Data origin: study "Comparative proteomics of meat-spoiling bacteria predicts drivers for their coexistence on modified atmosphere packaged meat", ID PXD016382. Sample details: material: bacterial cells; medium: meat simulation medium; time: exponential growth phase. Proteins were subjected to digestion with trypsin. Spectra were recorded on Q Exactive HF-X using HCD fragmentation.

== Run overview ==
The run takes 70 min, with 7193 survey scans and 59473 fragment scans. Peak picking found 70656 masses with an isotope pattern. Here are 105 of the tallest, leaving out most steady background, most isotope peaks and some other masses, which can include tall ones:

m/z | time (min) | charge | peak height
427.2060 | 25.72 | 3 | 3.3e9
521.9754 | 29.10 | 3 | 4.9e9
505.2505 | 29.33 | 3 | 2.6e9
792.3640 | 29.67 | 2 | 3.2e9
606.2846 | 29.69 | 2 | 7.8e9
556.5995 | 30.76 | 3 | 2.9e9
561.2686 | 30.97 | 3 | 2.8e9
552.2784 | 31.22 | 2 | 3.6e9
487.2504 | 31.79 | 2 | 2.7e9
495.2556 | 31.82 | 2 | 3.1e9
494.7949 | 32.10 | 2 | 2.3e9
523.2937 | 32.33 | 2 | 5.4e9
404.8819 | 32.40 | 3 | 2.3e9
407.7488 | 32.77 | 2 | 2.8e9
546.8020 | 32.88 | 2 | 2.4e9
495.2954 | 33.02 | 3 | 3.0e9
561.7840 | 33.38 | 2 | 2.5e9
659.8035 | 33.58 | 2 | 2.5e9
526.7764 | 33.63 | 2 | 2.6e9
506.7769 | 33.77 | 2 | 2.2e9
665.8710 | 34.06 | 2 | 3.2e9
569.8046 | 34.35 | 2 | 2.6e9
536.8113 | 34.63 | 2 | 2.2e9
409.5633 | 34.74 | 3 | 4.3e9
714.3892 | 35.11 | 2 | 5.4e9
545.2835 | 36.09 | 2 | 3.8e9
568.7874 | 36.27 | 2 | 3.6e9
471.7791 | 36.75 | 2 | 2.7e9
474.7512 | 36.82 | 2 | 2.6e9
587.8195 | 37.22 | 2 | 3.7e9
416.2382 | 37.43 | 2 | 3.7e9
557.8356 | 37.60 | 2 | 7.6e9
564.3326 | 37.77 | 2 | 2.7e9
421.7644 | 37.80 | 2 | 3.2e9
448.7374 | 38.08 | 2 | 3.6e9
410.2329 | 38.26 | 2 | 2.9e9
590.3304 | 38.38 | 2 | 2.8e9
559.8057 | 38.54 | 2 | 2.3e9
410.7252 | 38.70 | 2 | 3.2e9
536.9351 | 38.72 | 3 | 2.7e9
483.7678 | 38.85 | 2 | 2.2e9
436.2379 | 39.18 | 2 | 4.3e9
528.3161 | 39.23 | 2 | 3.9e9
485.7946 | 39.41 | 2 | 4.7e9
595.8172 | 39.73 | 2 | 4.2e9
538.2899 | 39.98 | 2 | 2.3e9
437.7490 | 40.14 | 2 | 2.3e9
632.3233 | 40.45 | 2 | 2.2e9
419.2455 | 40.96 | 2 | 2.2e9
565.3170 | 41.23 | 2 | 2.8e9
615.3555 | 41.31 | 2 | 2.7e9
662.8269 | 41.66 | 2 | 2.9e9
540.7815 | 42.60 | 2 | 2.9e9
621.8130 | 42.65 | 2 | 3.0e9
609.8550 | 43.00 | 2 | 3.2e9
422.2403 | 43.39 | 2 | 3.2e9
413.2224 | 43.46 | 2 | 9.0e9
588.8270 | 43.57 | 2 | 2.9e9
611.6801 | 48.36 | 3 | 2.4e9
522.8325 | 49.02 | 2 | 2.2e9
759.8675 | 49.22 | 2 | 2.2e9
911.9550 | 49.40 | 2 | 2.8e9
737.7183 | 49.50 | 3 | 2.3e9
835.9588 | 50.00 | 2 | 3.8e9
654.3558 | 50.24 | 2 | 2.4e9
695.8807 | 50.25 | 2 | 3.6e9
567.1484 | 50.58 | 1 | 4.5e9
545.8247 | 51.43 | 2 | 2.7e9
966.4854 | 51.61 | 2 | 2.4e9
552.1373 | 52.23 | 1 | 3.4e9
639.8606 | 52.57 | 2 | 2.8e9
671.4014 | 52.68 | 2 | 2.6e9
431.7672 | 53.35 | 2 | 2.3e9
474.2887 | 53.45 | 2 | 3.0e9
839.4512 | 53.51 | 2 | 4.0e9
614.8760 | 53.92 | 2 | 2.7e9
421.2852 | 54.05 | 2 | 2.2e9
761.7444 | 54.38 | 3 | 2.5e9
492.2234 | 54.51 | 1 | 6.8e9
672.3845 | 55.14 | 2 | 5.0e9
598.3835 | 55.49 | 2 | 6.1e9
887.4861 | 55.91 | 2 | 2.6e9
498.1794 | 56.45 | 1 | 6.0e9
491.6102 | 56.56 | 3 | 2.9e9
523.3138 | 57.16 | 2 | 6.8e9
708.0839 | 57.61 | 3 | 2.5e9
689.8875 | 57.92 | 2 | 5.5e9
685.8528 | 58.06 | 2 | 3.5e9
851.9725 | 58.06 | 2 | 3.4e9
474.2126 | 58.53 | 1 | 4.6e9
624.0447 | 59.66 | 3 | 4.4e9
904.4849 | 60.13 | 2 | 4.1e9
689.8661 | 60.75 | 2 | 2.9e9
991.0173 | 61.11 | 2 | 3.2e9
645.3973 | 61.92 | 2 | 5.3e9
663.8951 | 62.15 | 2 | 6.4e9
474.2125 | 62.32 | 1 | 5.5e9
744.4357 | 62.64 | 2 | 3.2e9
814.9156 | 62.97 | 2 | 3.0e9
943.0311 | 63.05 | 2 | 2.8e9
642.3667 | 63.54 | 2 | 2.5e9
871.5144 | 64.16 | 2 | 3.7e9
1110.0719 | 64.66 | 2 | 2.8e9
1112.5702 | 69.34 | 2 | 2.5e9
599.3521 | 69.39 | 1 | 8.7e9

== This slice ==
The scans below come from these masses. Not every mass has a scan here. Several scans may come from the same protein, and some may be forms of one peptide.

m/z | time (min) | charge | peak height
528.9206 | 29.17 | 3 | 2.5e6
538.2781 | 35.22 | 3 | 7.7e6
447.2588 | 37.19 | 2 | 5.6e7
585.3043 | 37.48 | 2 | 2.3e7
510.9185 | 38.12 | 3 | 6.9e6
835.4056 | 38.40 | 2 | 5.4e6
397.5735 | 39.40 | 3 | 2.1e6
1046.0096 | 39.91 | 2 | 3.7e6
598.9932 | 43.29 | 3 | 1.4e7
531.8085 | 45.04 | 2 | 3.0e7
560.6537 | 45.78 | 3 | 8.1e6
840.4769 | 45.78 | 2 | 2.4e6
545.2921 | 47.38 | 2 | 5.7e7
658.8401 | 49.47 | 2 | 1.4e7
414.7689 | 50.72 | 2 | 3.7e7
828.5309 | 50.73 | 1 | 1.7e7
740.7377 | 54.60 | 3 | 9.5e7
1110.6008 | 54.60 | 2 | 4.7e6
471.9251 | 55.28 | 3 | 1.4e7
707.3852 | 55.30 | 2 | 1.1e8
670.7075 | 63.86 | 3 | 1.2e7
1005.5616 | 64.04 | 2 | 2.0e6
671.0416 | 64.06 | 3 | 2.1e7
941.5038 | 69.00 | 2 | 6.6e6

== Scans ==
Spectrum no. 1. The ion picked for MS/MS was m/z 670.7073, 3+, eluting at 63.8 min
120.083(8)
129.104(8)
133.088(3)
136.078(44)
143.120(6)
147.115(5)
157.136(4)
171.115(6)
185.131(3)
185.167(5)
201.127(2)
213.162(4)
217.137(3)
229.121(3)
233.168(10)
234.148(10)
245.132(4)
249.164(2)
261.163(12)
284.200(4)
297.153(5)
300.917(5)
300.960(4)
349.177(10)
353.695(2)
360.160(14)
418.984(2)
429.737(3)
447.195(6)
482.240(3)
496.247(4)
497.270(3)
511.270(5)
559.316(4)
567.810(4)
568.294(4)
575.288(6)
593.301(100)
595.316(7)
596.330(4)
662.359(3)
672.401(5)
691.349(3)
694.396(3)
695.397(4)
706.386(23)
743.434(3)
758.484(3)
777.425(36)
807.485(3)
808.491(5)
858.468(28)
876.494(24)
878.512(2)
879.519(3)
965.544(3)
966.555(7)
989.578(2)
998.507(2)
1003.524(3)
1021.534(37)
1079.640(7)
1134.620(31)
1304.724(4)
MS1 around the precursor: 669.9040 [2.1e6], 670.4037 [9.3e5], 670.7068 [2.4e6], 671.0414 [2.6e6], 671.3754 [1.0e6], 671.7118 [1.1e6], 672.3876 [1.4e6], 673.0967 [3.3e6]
Marked peaks: 147.115: y1 +K, 234.148: y2 +S, 349.177: y3 +D, 496.247: y4 +F, 593.301: y5 +P, 297.153: y5++, 706.386: y6 +I, 353.695: y6++, 777.425: y7 +A, 876.494: y8 +V, 989.578: y9 +L, 559.316: b5, 672.401: b6 +L, 743.434: b7 +A, 858.468: b8 +D, 429.737: b8++, 1021.534: b9 +Y, 511.270: b9++, 1134.620: b10 +L, 567.810: b10++, 1304.724: b12 +VA, 129.104: y1-H2O, 575.288: y5-H2O, 1003.524: b9-H2O, 143.120: int(VA-CO), 157.136: int(LA-CO), 171.115: int(VA), 185.131: int(LA), 185.167: int(LV-CO), 201.127: int(LD-CO), 213.162: int(LV), 217.137: int(PF-CO), 229.121: int(LD), 245.132: int(PF), 284.200: int(LVA), 360.160: int(PFD), 447.195: int(PFDS), 120.083: F immonium, 136.078: Y immonium
Plausible peptides:
  KTTLDLADYLVAIPFDSK (firm)
Source protein: DUF3013 family protein (MX635_05715, A0A2R8A0K2)

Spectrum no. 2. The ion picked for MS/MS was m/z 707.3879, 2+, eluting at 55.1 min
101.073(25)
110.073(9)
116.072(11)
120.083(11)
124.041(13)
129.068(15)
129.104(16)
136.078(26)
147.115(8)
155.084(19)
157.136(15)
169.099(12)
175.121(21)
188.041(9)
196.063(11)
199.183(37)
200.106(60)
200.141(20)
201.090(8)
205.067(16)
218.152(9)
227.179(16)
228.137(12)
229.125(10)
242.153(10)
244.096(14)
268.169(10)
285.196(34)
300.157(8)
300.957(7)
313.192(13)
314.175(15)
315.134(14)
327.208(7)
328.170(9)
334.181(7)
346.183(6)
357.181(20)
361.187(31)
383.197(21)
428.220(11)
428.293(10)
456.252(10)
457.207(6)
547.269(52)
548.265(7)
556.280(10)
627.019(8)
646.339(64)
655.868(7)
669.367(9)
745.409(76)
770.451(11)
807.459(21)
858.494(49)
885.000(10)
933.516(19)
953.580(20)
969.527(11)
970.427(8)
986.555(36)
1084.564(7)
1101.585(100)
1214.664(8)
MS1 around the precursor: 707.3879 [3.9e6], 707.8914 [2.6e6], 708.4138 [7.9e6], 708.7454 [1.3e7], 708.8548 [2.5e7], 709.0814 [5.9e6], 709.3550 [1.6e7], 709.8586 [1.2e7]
Marked peaks: 175.121: y1 +R, 361.187: y3 +GE, 547.269: y4 +W, 646.339: y5 +V, 745.409: y6 +V, 858.494: y7 +L, 986.555: y8 +Q, 1101.585: y9 +D, 1214.664: y10 +I, 129.068: b2 +AG, 200.106: b3 +A, 313.192: b4 +I, 428.220: b5 +D, 556.280: b6 +Q, 669.367: b7 +L, 969.527: y8-NH3, 1084.564: y9-NH3, 101.073: a2, 285.196: a4, 242.153: int(QL), 244.096: int(DQ), 357.181: int(IDQ), 456.252: int(DQLV)
Plausible peptides:
  AGAIDQLVVWGER (firm)
Source protein: Signal recognition particle receptor FtsY (ftsY, A0A4R9CH62)

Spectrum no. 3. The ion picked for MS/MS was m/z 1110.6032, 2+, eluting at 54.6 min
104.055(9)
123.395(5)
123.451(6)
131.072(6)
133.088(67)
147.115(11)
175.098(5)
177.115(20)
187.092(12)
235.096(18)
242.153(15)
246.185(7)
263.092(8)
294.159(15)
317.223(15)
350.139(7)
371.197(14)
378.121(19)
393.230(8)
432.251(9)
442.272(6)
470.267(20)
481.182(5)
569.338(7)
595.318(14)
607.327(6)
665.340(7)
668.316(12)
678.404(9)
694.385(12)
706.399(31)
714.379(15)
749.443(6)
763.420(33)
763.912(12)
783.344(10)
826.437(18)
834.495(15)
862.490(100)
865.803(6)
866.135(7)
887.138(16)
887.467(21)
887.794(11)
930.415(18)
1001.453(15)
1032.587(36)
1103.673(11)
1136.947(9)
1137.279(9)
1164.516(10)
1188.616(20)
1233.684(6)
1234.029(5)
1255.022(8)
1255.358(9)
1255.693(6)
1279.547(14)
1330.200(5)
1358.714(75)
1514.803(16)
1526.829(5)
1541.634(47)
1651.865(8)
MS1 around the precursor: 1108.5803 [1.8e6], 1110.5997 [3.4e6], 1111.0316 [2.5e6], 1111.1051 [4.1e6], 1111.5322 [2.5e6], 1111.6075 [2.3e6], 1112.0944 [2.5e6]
Marked peaks: 147.115: y1 +K, 246.185: y2 +V, 317.223: y3 +A, 432.251: y4 +D, 595.318: y5 +Y, 694.385: y6 +V, 1032.587: y10, 1358.714: y14, 1514.803: y16 +GV, 1651.865: y17 +H, 826.437: y17++, 371.197: b4, 470.267: b5 +V, 569.338: b6 +V, 706.399: b7 +H, 763.420: b8 +G, 862.490: b9 +V, 1188.616: b13, 714.379: b16++ +PAA, 1526.829: b17 +V, 763.912: b17++, 442.272: a5, 678.404: a7, 834.495: a9, 242.153: int(AAV), 294.159: int(VHG), 350.139: int(YDA), 393.230: int(VVHG)
Plausible peptides:
  VGVDVVHGVPGGDPAAVVYDAVK (firm)
Source protein: Signal recognition particle receptor FtsY (ftsY, A0A4R9CH62)

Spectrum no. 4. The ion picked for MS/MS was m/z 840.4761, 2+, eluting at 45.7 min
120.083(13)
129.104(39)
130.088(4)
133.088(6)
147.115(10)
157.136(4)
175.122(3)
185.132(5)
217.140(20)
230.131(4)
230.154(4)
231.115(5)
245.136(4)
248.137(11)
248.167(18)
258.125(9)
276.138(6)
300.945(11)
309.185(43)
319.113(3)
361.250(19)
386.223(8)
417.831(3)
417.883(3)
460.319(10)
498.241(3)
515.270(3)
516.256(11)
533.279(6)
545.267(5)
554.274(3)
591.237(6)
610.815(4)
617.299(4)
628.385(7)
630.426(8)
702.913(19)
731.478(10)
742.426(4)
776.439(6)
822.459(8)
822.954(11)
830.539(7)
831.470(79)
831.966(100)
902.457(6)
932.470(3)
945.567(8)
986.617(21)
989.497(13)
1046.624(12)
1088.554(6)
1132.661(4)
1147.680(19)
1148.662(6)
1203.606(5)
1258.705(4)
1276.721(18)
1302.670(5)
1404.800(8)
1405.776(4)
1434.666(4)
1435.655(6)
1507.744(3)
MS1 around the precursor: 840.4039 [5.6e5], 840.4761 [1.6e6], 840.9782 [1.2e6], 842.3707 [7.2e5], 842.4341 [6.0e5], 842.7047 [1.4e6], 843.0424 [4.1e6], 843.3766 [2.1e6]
Marked peaks: 147.115: y1 +K, 248.167: y2 +T, 361.250: y3 +L, 460.319: y4 +V, 630.426: y6 +GL, 731.478: y7 +T, 830.539: y8 +V, 945.567: y9 +D, 1046.624: y10 +T, 1147.680: y11 +T, 1276.721: y12 +E, 1404.800: y13 +K, 702.913: y13++, 776.439: y14++ +F, 276.138: b2 +QF, 533.279: b4 +KE, 554.274: b10++, 610.815: b11++ +L, 129.104: y1-H2O, 130.088: y1-NH3, 230.154: y2-H2O, 1258.705: y12-H2O, 258.125: b2-H2O, 386.223: b3-H2O, 515.270: b4-H2O, 516.256: b4-NH3, 617.299: b5-NH3, 545.267: b10-H2O++, 1203.606: b11-NH3, 1302.670: b12-NH3, 248.137: a2, 831.470: p-H2O++, 831.966: p-NH3++, 120.083: F immonium
Plausible peptides:
  QFKETTDVTGLVLTK (firm)
Source protein: Signal recognition particle receptor FtsY (ftsY, A0A4R9CH62)

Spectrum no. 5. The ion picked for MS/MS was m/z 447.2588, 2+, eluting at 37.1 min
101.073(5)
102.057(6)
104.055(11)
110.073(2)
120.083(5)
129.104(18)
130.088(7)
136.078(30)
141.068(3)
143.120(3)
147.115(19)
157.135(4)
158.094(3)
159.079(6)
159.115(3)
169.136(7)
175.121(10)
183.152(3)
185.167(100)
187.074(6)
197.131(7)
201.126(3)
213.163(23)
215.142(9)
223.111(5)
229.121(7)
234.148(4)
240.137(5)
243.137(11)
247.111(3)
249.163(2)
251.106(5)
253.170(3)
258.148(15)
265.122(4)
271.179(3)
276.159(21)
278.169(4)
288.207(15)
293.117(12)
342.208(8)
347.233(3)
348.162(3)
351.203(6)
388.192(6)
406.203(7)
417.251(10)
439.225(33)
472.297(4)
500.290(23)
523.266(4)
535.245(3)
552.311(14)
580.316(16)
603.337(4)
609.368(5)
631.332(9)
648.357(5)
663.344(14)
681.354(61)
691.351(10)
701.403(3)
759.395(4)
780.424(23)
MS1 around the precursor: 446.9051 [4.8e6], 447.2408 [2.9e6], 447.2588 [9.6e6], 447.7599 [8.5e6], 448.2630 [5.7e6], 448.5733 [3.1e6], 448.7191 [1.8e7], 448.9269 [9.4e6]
Marked peaks: 147.115: y1 +K, 276.159: y2 +E, 439.225: y3 +Y, 552.311: y4 +I, 681.354: y5 +E, 780.424: y6 +V, 213.163: b2 +LV, 342.208: b3 +E, 129.104: y1-H2O, 130.088: y1-NH3, 258.148: y2-H2O, 663.344: y5-H2O, 185.167: a2, 201.126: int(VE-CO), 215.142: int(EI-CO), 229.121: int(VE), 243.137: int(EI), 265.122: int(YE-CO), 293.117: int(YE), 388.192: int(EIY-H2O), 406.203: int(EIY), 535.245: int(EIYE), 102.057: E immonium, 136.078: Y immonium
Plausible peptides:
  LVEIYEK (firm)
Source protein: Signal recognition particle receptor FtsY (ftsY, A0A4R9CH62)
Likely co-fragmented peptide: LRTEMQYELR/3 at m/z 446.91, with 175.121: y1, 288.207: y2, 417.251: y3, 500.290: b4, 580.316: y4, 631.332: b5, 759.395: b6

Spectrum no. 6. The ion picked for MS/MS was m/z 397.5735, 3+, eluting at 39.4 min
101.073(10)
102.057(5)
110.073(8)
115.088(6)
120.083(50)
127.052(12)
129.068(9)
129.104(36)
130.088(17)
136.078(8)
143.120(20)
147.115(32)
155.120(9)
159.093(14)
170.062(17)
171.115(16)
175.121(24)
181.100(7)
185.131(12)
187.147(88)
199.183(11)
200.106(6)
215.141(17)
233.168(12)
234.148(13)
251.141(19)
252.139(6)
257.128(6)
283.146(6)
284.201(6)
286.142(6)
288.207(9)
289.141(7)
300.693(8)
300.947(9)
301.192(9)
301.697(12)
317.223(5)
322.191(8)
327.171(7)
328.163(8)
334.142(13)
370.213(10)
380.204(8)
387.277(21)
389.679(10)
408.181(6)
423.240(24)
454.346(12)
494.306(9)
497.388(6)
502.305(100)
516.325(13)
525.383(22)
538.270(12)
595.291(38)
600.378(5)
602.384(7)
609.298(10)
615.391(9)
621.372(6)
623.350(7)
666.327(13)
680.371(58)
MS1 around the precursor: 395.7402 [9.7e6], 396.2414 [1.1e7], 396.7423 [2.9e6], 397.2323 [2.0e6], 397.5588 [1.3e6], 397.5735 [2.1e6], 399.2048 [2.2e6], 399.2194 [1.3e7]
Marked peaks: 175.121: y1 +R, 322.191: y2 +F, 423.240: y3 +T, 538.270: y4 +D, 595.291: y5 +G, 666.327: y6 +A, 454.346: b4, 525.383: b5 +A, 289.141: y5-H2O++, 497.388: a5, 200.106: int(AAG), 120.083: F immonium
Plausible peptides:
  KVLLAAGDTFR (firm)
Source protein: Signal recognition particle receptor FtsY (ftsY, A0A4R9CH62)

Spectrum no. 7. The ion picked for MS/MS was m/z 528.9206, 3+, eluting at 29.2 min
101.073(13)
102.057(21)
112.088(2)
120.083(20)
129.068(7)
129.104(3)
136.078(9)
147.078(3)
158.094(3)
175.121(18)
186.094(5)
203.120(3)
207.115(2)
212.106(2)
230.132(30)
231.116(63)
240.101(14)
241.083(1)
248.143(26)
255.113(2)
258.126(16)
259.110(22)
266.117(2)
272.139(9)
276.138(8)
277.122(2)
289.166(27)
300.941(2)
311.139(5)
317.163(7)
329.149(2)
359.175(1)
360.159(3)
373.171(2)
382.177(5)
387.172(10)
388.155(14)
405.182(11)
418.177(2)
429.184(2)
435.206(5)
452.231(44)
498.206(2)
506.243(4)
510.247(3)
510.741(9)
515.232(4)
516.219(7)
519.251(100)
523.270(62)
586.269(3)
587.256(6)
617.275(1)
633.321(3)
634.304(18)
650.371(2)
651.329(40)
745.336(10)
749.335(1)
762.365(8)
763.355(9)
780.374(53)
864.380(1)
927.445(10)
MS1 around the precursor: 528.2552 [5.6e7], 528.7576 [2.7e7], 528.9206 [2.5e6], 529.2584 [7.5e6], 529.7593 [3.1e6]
Marked peaks: none
Plausible peptides: not identified

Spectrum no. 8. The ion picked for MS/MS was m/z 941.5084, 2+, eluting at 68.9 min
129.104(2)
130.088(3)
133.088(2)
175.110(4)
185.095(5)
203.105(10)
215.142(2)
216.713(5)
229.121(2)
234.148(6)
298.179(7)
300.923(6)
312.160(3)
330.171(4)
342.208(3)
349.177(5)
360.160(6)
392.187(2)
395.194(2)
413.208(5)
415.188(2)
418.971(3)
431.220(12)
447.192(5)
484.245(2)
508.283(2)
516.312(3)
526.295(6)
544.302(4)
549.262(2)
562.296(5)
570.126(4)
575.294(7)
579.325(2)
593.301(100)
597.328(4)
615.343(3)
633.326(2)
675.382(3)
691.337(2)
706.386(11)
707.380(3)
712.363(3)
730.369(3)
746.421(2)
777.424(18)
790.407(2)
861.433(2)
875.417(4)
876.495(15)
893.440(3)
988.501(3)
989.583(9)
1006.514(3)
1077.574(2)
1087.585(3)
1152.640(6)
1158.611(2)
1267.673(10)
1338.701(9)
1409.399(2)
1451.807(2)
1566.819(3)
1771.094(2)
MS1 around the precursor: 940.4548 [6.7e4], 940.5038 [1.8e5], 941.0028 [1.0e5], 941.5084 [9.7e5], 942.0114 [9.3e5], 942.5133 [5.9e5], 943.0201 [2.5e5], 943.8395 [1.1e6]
Compared with scan 1, this peptide measures about 128.10 Da lighter. Recurring here: scan 1's y2, y3, y5, y6, y7, y8 and y9. Moved by the same mass: scan 1's b5 to 431.220 (b4 here), b6 to 544.302 (b5 here), b7 to 615.343 (b6 here), b8 to 730.369 (b7 here), b9 to 893.440 (b8 here).
Marked peaks: 234.148: y2 +SK, 349.177: y3 +D, 593.301: y5 +PF, 706.386: y6 +I, 777.424: y7 +A, 876.495: y8 +V, 989.583: y9 +L, 1152.640: y10 +Y, 1267.673: y11 +D, 1338.701: y12 +A, 1451.807: y13 +L, 1566.819: y14 +D, 203.105: b2 +TT, 431.220: b4 +LD, 544.302: b5 +L, 615.343: b6 +A, 730.369: b7 +D, 893.440: b8 +Y, 1006.514: b9 +L, 129.104: y1-H2O, 130.088: y1-NH3, 575.294: y5-H2O, 185.095: b2-H2O, 298.179: b3-H2O, 413.208: b4-H2O, 526.295: b5-H2O, 597.328: b6-H2O, 712.363: b7-H2O, 875.417: b8-H2O, 988.501: b9-H2O, 1087.585: b10-H2O, 1158.611: b11-H2O, 175.110: a2, 516.312: a5, 215.142: int(TL), 229.121: int(LD), 312.160: int(TLD-H2O), 330.171: int(TLD), 342.208: int(LDL), 360.160: int(PFD), 392.187: int(DYL), 415.188: int(DLAD), 447.192: int(PFDS)
Plausible peptides:
  TTLDLADYLVAIPFDSK (firm)
Source protein: DUF3013 family protein (MX635_05715, A0A2R8A0K2)

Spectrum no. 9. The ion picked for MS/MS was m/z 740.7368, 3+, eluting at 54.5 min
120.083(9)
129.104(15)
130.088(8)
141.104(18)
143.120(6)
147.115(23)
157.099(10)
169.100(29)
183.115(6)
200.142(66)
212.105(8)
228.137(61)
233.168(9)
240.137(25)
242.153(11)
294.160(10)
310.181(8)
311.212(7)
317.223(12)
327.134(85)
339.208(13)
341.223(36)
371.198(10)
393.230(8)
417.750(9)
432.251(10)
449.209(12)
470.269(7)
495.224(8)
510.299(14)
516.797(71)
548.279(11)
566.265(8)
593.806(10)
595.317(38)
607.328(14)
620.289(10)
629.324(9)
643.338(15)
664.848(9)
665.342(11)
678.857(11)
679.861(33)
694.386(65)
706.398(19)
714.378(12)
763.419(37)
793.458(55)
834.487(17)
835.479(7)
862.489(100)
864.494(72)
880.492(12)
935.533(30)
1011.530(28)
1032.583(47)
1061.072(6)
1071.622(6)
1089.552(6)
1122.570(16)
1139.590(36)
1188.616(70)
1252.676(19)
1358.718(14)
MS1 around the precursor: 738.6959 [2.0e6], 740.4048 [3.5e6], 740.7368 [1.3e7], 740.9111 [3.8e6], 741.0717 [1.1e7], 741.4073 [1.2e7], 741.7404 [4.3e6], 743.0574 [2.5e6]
The same neutral mass as scan 3, in a different charge state and at about the same time. The peaks in common include that scan's b16++, y1, y3, y4, y5, y6, y10 and y14.
Marked peaks: 147.115: y1 +K, 317.223: y3 +AV, 432.251: y4 +D, 595.317: y5 +Y, 694.386: y6 +V, 793.458: y7 +V, 864.494: y8 +A, 935.533: y9 +A, 1032.583: y10 +P, 516.797: y10++, 1358.718: y14, 679.861: y14++, 1061.072: y22++, 157.099: b2 +VG, 371.198: b4 +VD, 470.269: b5 +V, 706.398: b7 +VH, 763.419: b8 +G, 862.489: b9 +V, 1188.616: b13, 643.338: b14++ +P, 678.857: b15++ +A, 714.378: b16++ +A, 130.088: y1-NH3, 129.104: a2, 141.104: int(PA-CO), 169.100: int(PA), 212.105: int(PGG), 240.137: int(PAA), 242.153: int(AAV), 294.160: int(VHG), 327.134: int(PGGD), 339.208: int(PAAV), 341.223: int(AAVV), 393.230: int(VVHG), 449.209: int(VYDA), 495.224: int(PGGDPA)
Plausible peptides:
  VGVDVVHGVPGGDPAAVVYDAVK (firm)
Source protein: Signal recognition particle receptor FtsY (ftsY, A0A4R9CH62)

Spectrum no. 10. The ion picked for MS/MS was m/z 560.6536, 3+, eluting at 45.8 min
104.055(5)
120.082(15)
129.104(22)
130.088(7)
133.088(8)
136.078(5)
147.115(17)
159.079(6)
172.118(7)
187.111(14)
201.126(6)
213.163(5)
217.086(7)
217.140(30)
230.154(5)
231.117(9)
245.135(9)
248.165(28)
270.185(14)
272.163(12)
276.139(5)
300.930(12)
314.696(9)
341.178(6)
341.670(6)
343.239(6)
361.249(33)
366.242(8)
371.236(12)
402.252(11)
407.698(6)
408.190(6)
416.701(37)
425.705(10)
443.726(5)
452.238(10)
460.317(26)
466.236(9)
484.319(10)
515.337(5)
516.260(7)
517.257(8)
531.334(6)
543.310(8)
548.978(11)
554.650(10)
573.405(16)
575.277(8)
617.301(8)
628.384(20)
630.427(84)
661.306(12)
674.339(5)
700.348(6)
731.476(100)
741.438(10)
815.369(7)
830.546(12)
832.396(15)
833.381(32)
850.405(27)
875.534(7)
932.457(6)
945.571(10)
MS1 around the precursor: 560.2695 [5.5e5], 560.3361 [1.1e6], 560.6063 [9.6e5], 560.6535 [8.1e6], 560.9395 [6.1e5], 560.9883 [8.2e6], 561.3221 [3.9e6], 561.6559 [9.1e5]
The same neutral mass as scan 4, in a different charge state and at about the same time. The peaks in common include scan 4's y1, y2, y3, y4, y6, y7, y8 and y9.
Marked peaks: 147.115: y1 +K, 248.165: y2 +T, 361.249: y3 +L, 460.317: y4 +V, 573.405: y5 +L, 630.427: y6 +G, 731.476: y7 +T, 366.242: y7++, 830.546: y8 +V, 945.571: y9 +D, 276.139: b2 +QF, 850.405: b7, 425.705: b7++, 129.104: y1-H2O, 130.088: y1-NH3, 230.154: y2-H2O, 343.239: y3-H2O, 617.301: b5-NH3, 832.396: b7-H2O, 833.381: b7-NH3, 416.701: b7-H2O++, 932.457: b8-NH3, 466.236: b8-H2O++, 517.257: b9-NH3++, 554.650: p-H2O+++, 159.079: int(TG), 201.126: int(VT), 213.163: int(LV), 217.086: int(TD), 270.185: int(GLV), 272.163: int(TGL), 371.236: int(VTGL), 120.082: F immonium
Plausible peptides:
  QFKETTDVTGLVLTK (firm)
Source protein: Signal recognition particle receptor FtsY (ftsY, A0A4R9CH62)

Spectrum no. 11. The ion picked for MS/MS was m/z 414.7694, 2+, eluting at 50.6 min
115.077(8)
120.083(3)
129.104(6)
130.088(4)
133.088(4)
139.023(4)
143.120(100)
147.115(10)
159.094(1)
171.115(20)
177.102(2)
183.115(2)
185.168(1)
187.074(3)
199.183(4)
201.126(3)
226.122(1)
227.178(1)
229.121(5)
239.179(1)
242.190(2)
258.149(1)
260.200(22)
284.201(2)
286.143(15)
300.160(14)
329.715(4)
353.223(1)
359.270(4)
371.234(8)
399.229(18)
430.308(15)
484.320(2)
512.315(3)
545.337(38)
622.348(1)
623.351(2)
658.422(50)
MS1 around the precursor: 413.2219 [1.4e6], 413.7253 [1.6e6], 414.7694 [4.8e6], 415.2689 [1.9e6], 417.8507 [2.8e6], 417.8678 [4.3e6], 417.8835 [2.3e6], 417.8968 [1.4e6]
Marked peaks: 147.115: y1 +K, 260.200: y2 +I, 359.270: y3 +V, 430.308: y4 +A, 545.337: y5 +D, 658.422: y6 +I, 329.715: y6++, 171.115: b2 +GL, 284.201: b3 +I, 399.229: b4 +D, 129.104: y1-H2O, 130.088: y1-NH3, 242.190: y2-H2O, 143.120: a2, 371.234: a4, 187.074: int(DA), 199.183: int(LI-CO), 201.126: int(ID-CO), 227.178: int(LI), 229.121: int(ID), 286.143: int(DAV), 300.160: int(IDA)
Plausible peptides:
  GLIDAVIK (firm)
Source protein: DUF3013 family protein (MX635_05715, A0A2R8A0K2)

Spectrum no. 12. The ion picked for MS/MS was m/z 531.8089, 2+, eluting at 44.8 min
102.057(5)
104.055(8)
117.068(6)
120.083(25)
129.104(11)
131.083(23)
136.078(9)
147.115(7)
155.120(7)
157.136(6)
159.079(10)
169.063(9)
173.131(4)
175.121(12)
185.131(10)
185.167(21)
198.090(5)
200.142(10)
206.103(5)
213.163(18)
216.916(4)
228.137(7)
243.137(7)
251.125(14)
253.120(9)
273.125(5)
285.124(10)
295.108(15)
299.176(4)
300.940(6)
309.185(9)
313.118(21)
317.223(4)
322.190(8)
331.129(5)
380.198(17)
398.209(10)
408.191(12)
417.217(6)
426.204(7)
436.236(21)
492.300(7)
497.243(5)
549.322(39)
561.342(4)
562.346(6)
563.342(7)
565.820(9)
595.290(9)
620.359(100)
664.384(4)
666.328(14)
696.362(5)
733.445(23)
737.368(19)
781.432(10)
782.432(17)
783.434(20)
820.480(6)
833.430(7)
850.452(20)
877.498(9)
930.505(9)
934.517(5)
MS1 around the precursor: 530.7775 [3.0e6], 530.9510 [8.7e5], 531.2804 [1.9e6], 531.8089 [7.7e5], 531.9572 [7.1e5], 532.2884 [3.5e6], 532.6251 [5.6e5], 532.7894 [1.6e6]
Relative to scan 6, this peptide measures about 128.10 Da lighter. Recurring here: scan 6's y1, y2, y5 and y6.
Marked peaks: 175.121: y1 +R, 322.190: y2 +F, 595.290: y5 +GDT, 666.328: y6 +A, 737.368: y7 +A, 850.452: y8 +L, 213.163: b2 +VL, 833.430: y8-NH3, 417.217: y8-NH3++, 185.167: a2, 120.083: F immonium
Plausible peptides:
  VLLAAGDTFR (firm)
Source protein: Signal recognition particle receptor FtsY (ftsY, A0A4R9CH62)
Likely co-fragmented peptide: EGGSIALNFR/2 at m/z 532.29, with 331.129: b4, 436.236: y3, 549.322: y4, 620.359: y5, 733.445: y6, 820.480: y7, 877.498: y8, 934.517: y9

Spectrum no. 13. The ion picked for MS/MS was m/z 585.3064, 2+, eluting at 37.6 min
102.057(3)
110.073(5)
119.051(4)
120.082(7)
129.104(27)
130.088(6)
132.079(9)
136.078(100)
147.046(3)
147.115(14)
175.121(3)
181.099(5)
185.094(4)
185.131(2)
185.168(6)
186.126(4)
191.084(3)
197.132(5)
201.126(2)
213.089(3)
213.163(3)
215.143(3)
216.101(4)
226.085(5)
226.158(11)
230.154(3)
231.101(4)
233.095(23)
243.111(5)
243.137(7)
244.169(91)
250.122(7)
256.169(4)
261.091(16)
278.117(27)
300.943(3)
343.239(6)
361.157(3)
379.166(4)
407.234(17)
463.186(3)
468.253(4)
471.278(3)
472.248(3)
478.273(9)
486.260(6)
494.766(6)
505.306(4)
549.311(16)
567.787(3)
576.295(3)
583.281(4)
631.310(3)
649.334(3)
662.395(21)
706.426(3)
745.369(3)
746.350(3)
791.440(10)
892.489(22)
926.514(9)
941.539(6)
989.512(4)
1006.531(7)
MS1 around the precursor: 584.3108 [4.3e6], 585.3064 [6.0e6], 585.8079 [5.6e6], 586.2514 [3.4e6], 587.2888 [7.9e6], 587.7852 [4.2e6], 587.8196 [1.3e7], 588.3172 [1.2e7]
Marked peaks: 147.115: y1 +K, 244.169: y2 +P, 407.234: y3 +Y, 478.273: y4 +A, 549.311: y5 +A, 662.395: y6 +L, 791.440: y7 +E, 892.489: y8 +T, 1006.531: y9 +N, 278.117: b2 +YN, 379.166: b3 +T, 129.104: y1-H2O, 130.088: y1-NH3, 226.158: y2-H2O, 989.512: y9-NH3, 494.766: y9-H2O++, 261.091: b2-NH3, 361.157: b3-H2O, 745.369: b7-H2O, 746.350: b7-NH3, 250.122: a2, 576.295: p-H2O++, 185.131: int(LA), 213.089: int(TE-H2O), 215.143: int(EL-CO), 216.101: int(NT), 231.101: int(TE), 243.137: int(EL), 256.169: int(LAA), 102.057: E immonium, 136.078: Y immonium
Plausible peptides:
  YNTELAAYPK (firm)
Source protein: DUF3013 family protein (MX635_05715, A0A2R8A0K2)

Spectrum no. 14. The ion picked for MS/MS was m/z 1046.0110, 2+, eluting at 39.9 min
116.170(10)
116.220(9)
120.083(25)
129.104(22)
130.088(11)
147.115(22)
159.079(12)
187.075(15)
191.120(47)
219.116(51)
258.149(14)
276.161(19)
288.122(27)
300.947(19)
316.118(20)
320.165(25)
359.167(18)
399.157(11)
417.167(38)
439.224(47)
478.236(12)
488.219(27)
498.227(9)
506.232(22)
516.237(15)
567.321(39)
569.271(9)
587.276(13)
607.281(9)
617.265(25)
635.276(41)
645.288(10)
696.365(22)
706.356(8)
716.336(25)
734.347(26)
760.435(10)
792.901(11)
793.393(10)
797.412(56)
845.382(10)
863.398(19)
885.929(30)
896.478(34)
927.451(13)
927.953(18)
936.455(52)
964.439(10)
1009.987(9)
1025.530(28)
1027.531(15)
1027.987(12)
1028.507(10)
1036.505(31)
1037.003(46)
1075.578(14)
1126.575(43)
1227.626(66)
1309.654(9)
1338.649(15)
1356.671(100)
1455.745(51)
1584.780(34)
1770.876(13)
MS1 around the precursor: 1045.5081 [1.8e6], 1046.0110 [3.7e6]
Marked peaks: 147.115: y1 +K, 276.161: y2 +E, 439.224: y3 +Y, 567.321: y4 +K, 696.365: y5 +E, 797.412: y6 +T, 896.478: y7 +V, 1025.530: y8 +E, 1126.575: y9 +T, 1227.626: y10 +T, 1356.671: y11 +E, 1455.745: y12 +V, 1584.780: y13 +E, 792.901: y13++, 885.929: y15++ +GE, 936.455: y16++ +T, 1009.987: y17++ +F, 219.116: b2 +AF, 320.165: b3 +T, 506.232: b5 +GE, 635.276: b6 +E, 734.347: b7 +V, 863.398: b8 +E, 964.439: b9 +T, 129.104: y1-H2O, 130.088: y1-NH3, 258.149: y2-H2O, 1338.649: y11-H2O, 927.451: y16-H2O++, 488.219: b5-H2O, 617.265: b6-H2O, 716.336: b7-H2O, 845.382: b8-H2O, 191.120: a2, 478.236: a5, 607.281: a6, 1036.505: p-H2O++, 1037.003: p-NH3++, 159.079: int(TG), 187.075: int(GE), 288.122: int(TGE), 316.118: int(GEE), 417.167: int(TGEE), 120.083: F immonium, 927.953: y16-H2O++ isotope
Plausible peptides:
  AFTGEEVETTEVTEKYEK selected as M+1 (firm)
Source protein: Signal recognition particle receptor FtsY (ftsY, A0A4R9CH62)

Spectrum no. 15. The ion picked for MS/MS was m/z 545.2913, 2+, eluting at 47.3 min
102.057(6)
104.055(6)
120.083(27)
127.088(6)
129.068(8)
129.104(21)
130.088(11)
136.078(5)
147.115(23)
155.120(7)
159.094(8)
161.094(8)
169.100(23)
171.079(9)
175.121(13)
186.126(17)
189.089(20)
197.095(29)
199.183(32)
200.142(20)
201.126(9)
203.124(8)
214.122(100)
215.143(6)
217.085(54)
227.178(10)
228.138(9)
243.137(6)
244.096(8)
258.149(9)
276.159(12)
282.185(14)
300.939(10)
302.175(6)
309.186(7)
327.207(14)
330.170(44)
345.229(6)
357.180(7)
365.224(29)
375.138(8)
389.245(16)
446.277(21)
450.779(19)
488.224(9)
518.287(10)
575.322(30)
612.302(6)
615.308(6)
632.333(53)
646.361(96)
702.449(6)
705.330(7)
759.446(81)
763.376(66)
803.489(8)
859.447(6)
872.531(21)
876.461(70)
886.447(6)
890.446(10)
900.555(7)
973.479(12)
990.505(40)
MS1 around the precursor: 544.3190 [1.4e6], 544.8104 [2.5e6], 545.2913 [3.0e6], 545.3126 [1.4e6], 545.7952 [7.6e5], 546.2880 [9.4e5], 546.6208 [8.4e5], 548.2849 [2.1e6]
Marked peaks: 147.115: y1 +K, 276.159: y2 +E, 389.245: y3 +L, 518.287: y4 +E, 632.333: y5 +N, 763.376: y6 +M, 876.461: y7 +L, 990.505: y8 +N, 214.122: b2 +VN, 327.207: b3 +L, 129.104: y1-H2O, 130.088: y1-NH3, 258.149: y2-H2O, 615.308: y5-NH3, 973.479: y8-NH3, 197.095: b2-NH3, 186.126: a2, 357.180: int(NEL), 375.138: int(MNE), 488.224: int(LMNE), 102.057: E immonium, 104.055: M immonium
Plausible peptides:
  VNLMNELEK (firm)
Source protein: Signal recognition particle receptor FtsY (ftsY, A0A4R9CH62)
Likely co-fragmented peptide: TDILAETGIR/2 at m/z 544.81, with 175.121: y1, 217.085: b2, 330.170: b3, 345.229: y3, 446.277: y4, 575.322: y5, 646.361: y6, 759.446: y7, 872.531: y8

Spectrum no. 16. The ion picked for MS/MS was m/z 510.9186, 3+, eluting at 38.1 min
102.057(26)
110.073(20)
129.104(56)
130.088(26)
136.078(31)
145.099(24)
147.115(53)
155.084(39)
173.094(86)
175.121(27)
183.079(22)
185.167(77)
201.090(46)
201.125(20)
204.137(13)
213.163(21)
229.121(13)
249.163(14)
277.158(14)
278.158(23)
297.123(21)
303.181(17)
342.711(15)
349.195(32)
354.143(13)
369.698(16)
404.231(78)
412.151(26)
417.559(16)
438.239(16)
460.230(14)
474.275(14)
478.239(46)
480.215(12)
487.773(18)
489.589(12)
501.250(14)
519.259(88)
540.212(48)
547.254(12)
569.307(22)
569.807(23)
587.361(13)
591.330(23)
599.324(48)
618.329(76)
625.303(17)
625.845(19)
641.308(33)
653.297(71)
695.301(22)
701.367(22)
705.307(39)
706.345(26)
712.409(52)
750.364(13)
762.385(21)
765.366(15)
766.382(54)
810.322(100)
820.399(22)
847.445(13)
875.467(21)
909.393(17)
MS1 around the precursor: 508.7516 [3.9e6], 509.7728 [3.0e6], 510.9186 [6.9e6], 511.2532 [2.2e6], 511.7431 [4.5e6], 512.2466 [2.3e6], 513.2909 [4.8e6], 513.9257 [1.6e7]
Marked peaks: 175.121: y1 +R, 303.181: y3 +AG, 404.231: y4 +T, 519.259: y5 +D, 618.329: y6 +V, 765.366: y7 +M(+15.99), 354.143: b3 +SEH, 540.212: b5 +AD, 653.297: b6 +I, 766.382: b7 +L, 501.250: y5-H2O, 701.367: y7-CH4SO, 625.303: a6, 489.589: p-CH4SO+++, 102.057: E immonium, 110.073: H immonium
Plausible peptides:
  SEHADILM(+15.99)VDTAGR (firm)
Source protein: Signal recognition particle receptor FtsY (ftsY, A0A4R9CH62)

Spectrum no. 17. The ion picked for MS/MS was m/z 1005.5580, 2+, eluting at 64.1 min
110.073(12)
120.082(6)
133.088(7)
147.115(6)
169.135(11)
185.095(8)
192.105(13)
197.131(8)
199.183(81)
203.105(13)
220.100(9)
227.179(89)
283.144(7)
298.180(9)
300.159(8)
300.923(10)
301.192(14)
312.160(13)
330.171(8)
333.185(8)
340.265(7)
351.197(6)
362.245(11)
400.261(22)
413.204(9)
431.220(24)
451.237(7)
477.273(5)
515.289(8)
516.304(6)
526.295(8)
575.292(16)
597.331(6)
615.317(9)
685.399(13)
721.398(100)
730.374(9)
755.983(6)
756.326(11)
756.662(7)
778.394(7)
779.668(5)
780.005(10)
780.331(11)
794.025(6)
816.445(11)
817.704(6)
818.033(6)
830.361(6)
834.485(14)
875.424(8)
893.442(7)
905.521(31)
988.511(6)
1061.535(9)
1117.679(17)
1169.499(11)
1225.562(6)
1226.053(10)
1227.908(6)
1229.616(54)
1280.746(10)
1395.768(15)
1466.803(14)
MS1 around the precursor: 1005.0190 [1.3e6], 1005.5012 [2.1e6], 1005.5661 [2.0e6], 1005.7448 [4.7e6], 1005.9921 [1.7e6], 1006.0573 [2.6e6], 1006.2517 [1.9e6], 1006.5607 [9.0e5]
Compared with scan 8, the neutral mass is about 128.10 Da heavier. Recurring here: scan 8's b2, b4, b7 and b8. Moved by the same mass: that scan's y2 to 362.245 (y3 here), y3 to 477.273 (y4 here), y5 to 721.398 (y6 here), y6 to 834.485 (y7 here), y7 to 905.521 (y8 here).
Marked peaks: 147.115: y1 +K, 362.245: y3 +SK, 477.273: y4 +D, 721.398: y6 +PF, 834.485: y7 +I, 905.521: y8 +A, 1117.679: y10 +LV, 1280.746: y11 +Y, 1395.768: y12 +D, 1466.803: y13 +A, 203.105: b2 +TT, 431.220: b4 +LD, 730.374: b7 +LAD, 893.442: b8 +Y, 185.095: b2-H2O, 298.180: b3-H2O, 413.204: b4-H2O, 526.295: b5-H2O, 597.331: b6-H2O, 875.424: b8-H2O, 988.511: b9-H2O, 300.159: int(DLA), 312.160: int(TLD-H2O), 330.171: int(TLD), 575.292: int(PFDSK), 120.082: F immonium
Plausible peptides:
  TTLDLADYLVAIPFDSKK (firm)
Source protein: DUF3013 family protein (MX635_05715, A0A2R8A0K2)

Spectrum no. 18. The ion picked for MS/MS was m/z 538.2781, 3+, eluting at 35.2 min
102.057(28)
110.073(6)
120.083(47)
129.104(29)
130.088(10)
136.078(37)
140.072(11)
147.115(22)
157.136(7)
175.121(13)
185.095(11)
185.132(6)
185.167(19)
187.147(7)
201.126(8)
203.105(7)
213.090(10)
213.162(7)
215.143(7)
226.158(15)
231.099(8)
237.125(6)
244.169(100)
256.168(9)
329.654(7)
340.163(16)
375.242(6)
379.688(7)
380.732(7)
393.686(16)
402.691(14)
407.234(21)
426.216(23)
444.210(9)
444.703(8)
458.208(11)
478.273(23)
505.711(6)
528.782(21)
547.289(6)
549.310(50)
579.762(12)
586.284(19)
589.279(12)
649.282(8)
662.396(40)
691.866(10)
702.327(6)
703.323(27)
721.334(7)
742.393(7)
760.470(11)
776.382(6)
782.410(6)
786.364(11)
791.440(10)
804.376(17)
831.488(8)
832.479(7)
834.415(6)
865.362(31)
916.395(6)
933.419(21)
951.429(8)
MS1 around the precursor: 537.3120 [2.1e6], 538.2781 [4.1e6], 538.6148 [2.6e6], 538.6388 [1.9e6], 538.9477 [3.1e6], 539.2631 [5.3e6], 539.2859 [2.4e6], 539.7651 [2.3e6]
Against scan 13, this peptide measures about 443.21 Da heavier. Shared peaks include that scan's y1, y2, y3, y4, y5, y6 and y7. Shifted by that mass: scan 13's b2 to 721.334 (b6 here).
Marked peaks: 147.115: y1 +K, 244.169: y2 +P, 407.234: y3 +Y, 478.273: y4 +A, 549.310: y5 +A, 662.396: y6 +L, 791.440: y7 +E, 691.866: y12++, 742.393: y13++ +T, 231.099: b2 +ET, 721.334: b6, 951.429: b8 +TE, 129.104: y1-H2O, 130.088: y1-NH3, 226.158: y2-H2O, 213.090: b2-H2O, 426.216: b4-H2O, 589.279: b5-H2O, 703.323: b6-H2O, 804.376: b7-H2O, 402.691: b7-H2O++, 933.419: b8-H2O, 102.057: a1, 203.105: a2, 157.136: int(LA-CO), 185.132: int(LA), 256.168: int(LAA), 136.078: Y immonium
Plausible peptides:
  ETGRYNTELAAYPK (firm)
Source protein: DUF3013 family protein (MX635_05715, A0A2R8A0K2)

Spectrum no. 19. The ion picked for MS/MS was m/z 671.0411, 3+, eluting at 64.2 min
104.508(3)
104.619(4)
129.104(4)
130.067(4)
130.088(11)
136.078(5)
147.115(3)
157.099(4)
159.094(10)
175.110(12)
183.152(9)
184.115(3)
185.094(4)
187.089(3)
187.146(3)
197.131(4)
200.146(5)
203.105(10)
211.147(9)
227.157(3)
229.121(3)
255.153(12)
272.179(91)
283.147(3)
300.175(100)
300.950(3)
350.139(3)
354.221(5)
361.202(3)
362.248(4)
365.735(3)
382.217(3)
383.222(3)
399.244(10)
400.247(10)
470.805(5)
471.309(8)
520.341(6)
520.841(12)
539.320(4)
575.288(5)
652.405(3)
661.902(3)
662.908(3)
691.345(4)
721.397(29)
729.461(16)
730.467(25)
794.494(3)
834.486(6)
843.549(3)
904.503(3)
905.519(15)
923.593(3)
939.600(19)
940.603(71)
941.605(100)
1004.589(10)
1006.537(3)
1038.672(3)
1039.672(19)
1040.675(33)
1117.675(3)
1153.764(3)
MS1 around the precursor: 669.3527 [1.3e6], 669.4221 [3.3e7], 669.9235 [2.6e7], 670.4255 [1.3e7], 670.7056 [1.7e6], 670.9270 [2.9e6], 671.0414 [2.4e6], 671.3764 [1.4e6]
Marked peaks: 147.115: y1 +K, 362.248: y3 +SK, 721.397: y6 +PFD, 361.202: y6++, 834.486: y7 +I, 905.519: y8 +A, 1004.589: y9 +V, 1117.675: y10 +L, 904.503: y16++, 203.105: b2 +TT, 129.104: y1-H2O, 130.088: y1-NH3, 185.094: b2-H2O, 175.110: a2, 136.078: Y immonium
Plausible peptides:
  TTLDLADYLVAIPFDSKK selected as M+1 (good)
Source protein: DUF3013 family protein (MX635_05715, A0A2R8A0K2)

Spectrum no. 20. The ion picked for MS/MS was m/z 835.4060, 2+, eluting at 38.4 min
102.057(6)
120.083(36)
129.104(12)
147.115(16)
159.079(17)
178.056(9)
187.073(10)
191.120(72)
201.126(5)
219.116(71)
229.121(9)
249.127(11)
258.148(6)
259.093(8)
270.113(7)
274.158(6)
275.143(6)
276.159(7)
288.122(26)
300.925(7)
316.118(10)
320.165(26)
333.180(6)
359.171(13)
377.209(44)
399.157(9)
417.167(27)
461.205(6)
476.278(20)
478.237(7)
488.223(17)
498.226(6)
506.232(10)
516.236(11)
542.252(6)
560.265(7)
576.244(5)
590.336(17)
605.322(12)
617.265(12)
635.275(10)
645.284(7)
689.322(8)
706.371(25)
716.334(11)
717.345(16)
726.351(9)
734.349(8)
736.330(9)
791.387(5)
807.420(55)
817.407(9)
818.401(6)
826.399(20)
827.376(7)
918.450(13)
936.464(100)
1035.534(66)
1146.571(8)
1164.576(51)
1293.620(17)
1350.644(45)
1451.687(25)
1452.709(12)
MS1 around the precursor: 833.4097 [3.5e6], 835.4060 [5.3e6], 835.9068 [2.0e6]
Marked peaks: 147.115: y1 +K, 276.159: y2 +E, 377.209: y3 +T, 476.278: y4 +V, 605.322: y5 +E, 706.371: y6 +T, 807.420: y7 +T, 936.464: y8 +E, 1035.534: y9 +V, 1164.576: y10 +E, 1293.620: y11 +E, 1350.644: y12 +G, 1451.687: y13 +T, 726.351: y13++, 219.116: b2 +AF, 320.165: b3 +T, 506.232: b5 +GE, 635.275: b6 +E, 734.349: b7 +V, 129.104: y1-H2O, 258.148: y2-H2O, 918.450: y8-H2O, 1146.571: y10-H2O, 717.345: y13-H2O++, 488.223: b5-H2O, 617.265: b6-H2O, 716.334: b7-H2O, 191.120: a2, 478.237: a5, 826.399: p-H2O++, 159.079: int(TG), 187.073: int(GE), 201.126: int(VT), 229.121: int(EV), 249.127: int(FT), 270.113: int(TGE-H2O), 288.122: int(TGE), 316.118: int(GEE), 417.167: int(TGEE), 102.057: E immonium, 120.083: F immonium
Plausible peptides:
  AFTGEEVETTEVTEK (firm)
Source protein: Signal recognition particle receptor FtsY (ftsY, A0A4R9CH62)

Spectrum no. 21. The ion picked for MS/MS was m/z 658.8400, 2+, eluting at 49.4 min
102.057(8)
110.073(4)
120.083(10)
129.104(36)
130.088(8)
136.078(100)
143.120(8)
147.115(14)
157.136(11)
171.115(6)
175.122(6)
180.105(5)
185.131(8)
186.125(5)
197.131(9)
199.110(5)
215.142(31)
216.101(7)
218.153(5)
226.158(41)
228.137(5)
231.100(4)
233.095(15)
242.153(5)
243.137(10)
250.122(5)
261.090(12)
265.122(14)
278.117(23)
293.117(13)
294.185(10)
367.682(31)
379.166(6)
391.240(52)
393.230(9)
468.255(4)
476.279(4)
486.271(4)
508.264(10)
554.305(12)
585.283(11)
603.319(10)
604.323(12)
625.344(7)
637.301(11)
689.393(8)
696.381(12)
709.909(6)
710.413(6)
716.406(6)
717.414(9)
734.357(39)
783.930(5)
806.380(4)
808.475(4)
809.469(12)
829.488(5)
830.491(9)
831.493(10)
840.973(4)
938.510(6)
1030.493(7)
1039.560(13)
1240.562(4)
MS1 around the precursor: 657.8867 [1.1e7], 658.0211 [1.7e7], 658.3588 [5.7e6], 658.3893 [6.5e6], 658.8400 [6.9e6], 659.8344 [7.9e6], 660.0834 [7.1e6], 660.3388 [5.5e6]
Against scan 13, the neutral mass is about 147.07 Da heavier. Shared peaks include that scan's b2 and b3. Moved by the same mass: scan 13's y1 to 294.185 (y2 here), y2 to 391.240 (y3 here), y3 to 554.305 (y4 here), y4 to 625.344 (y5 here), y5 to 696.381 (y6 here).
Marked peaks: 294.185: y2 +KF, 391.240: y3 +P, 554.305: y4 +Y, 625.344: y5 +A, 696.381: y6 +A, 809.469: y7 +L, 938.510: y8 +E, 1039.560: y9 +T, 278.117: b2 +YN, 379.166: b3 +T, 261.090: b2-NH3, 250.122: a2, 102.057: E immonium, 120.083: F immonium, 136.078: Y immonium
Plausible peptides:
  YNTELAAYPKF (firm)
Source protein: DUF3013 family protein (MX635_05715, A0A2R8A0K2)

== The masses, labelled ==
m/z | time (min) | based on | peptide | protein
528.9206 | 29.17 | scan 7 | no label | -
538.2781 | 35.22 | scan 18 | ETGRYNTELAAYPK | DUF3013 family protein (A0A2R8A0K2)
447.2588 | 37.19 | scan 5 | LVEIYEK | ftsY
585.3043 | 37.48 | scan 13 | YNTELAAYPK | DUF3013 family protein (A0A2R8A0K2)
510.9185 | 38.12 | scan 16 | SEHADILM(+15.99)VDTAGR | ftsY
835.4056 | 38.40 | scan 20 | AFTGEEVETTEVTEK | ftsY
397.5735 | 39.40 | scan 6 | KVLLAAGDTFR | ftsY
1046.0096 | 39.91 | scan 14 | AFTGEEVETTEVTEKYEK selected as M+1 | ftsY
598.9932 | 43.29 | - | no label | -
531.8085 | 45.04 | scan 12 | VLLAAGDTFR | ftsY
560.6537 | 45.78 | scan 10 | QFKETTDVTGLVLTK | ftsY
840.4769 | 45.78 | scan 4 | QFKETTDVTGLVLTK | ftsY
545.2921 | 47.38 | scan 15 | VNLMNELEK | ftsY
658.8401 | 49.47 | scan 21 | YNTELAAYPKF | DUF3013 family protein (A0A2R8A0K2)
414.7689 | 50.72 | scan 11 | GLIDAVIK | DUF3013 family protein (A0A2R8A0K2)
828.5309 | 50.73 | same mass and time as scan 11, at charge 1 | GLIDAVIK | DUF3013 family protein (A0A2R8A0K2)
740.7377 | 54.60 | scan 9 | VGVDVVHGVPGGDPAAVVYDAVK | ftsY
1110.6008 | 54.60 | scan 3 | VGVDVVHGVPGGDPAAVVYDAVK | ftsY
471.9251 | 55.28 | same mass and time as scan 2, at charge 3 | AGAIDQLVVWGER | ftsY
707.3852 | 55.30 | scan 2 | AGAIDQLVVWGER | ftsY
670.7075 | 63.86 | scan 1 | KTTLDLADYLVAIPFDSK | DUF3013 family protein (A0A2R8A0K2)
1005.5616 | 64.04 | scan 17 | TTLDLADYLVAIPFDSKK | DUF3013 family protein (A0A2R8A0K2)
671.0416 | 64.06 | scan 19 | TTLDLADYLVAIPFDSKK selected as M+1 | DUF3013 family protein (A0A2R8A0K2)
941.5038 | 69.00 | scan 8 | TTLDLADYLVAIPFDSK | DUF3013 family protein (A0A2R8A0K2)

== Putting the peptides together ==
- Scans 1, 8, 11, 13, 17, 18, 19 and 21: 7 peptides of DUF3013 family protein (MX635_05715, A0A2R8A0K2). These scans cover residues 77-95, 100-107 and 150-164 of its 164 residues.
- Scans 2, 3, 4, 5, 6, 9, 10, 12, 14, 15, 16 and 20: 10 peptides of Signal recognition particle receptor FtsY (ftsY, A0A4R9CH62). These scans cover residues 10-27, 102-108, 153-199, 203-216, 221-229 and 263-277 of its 333 residues.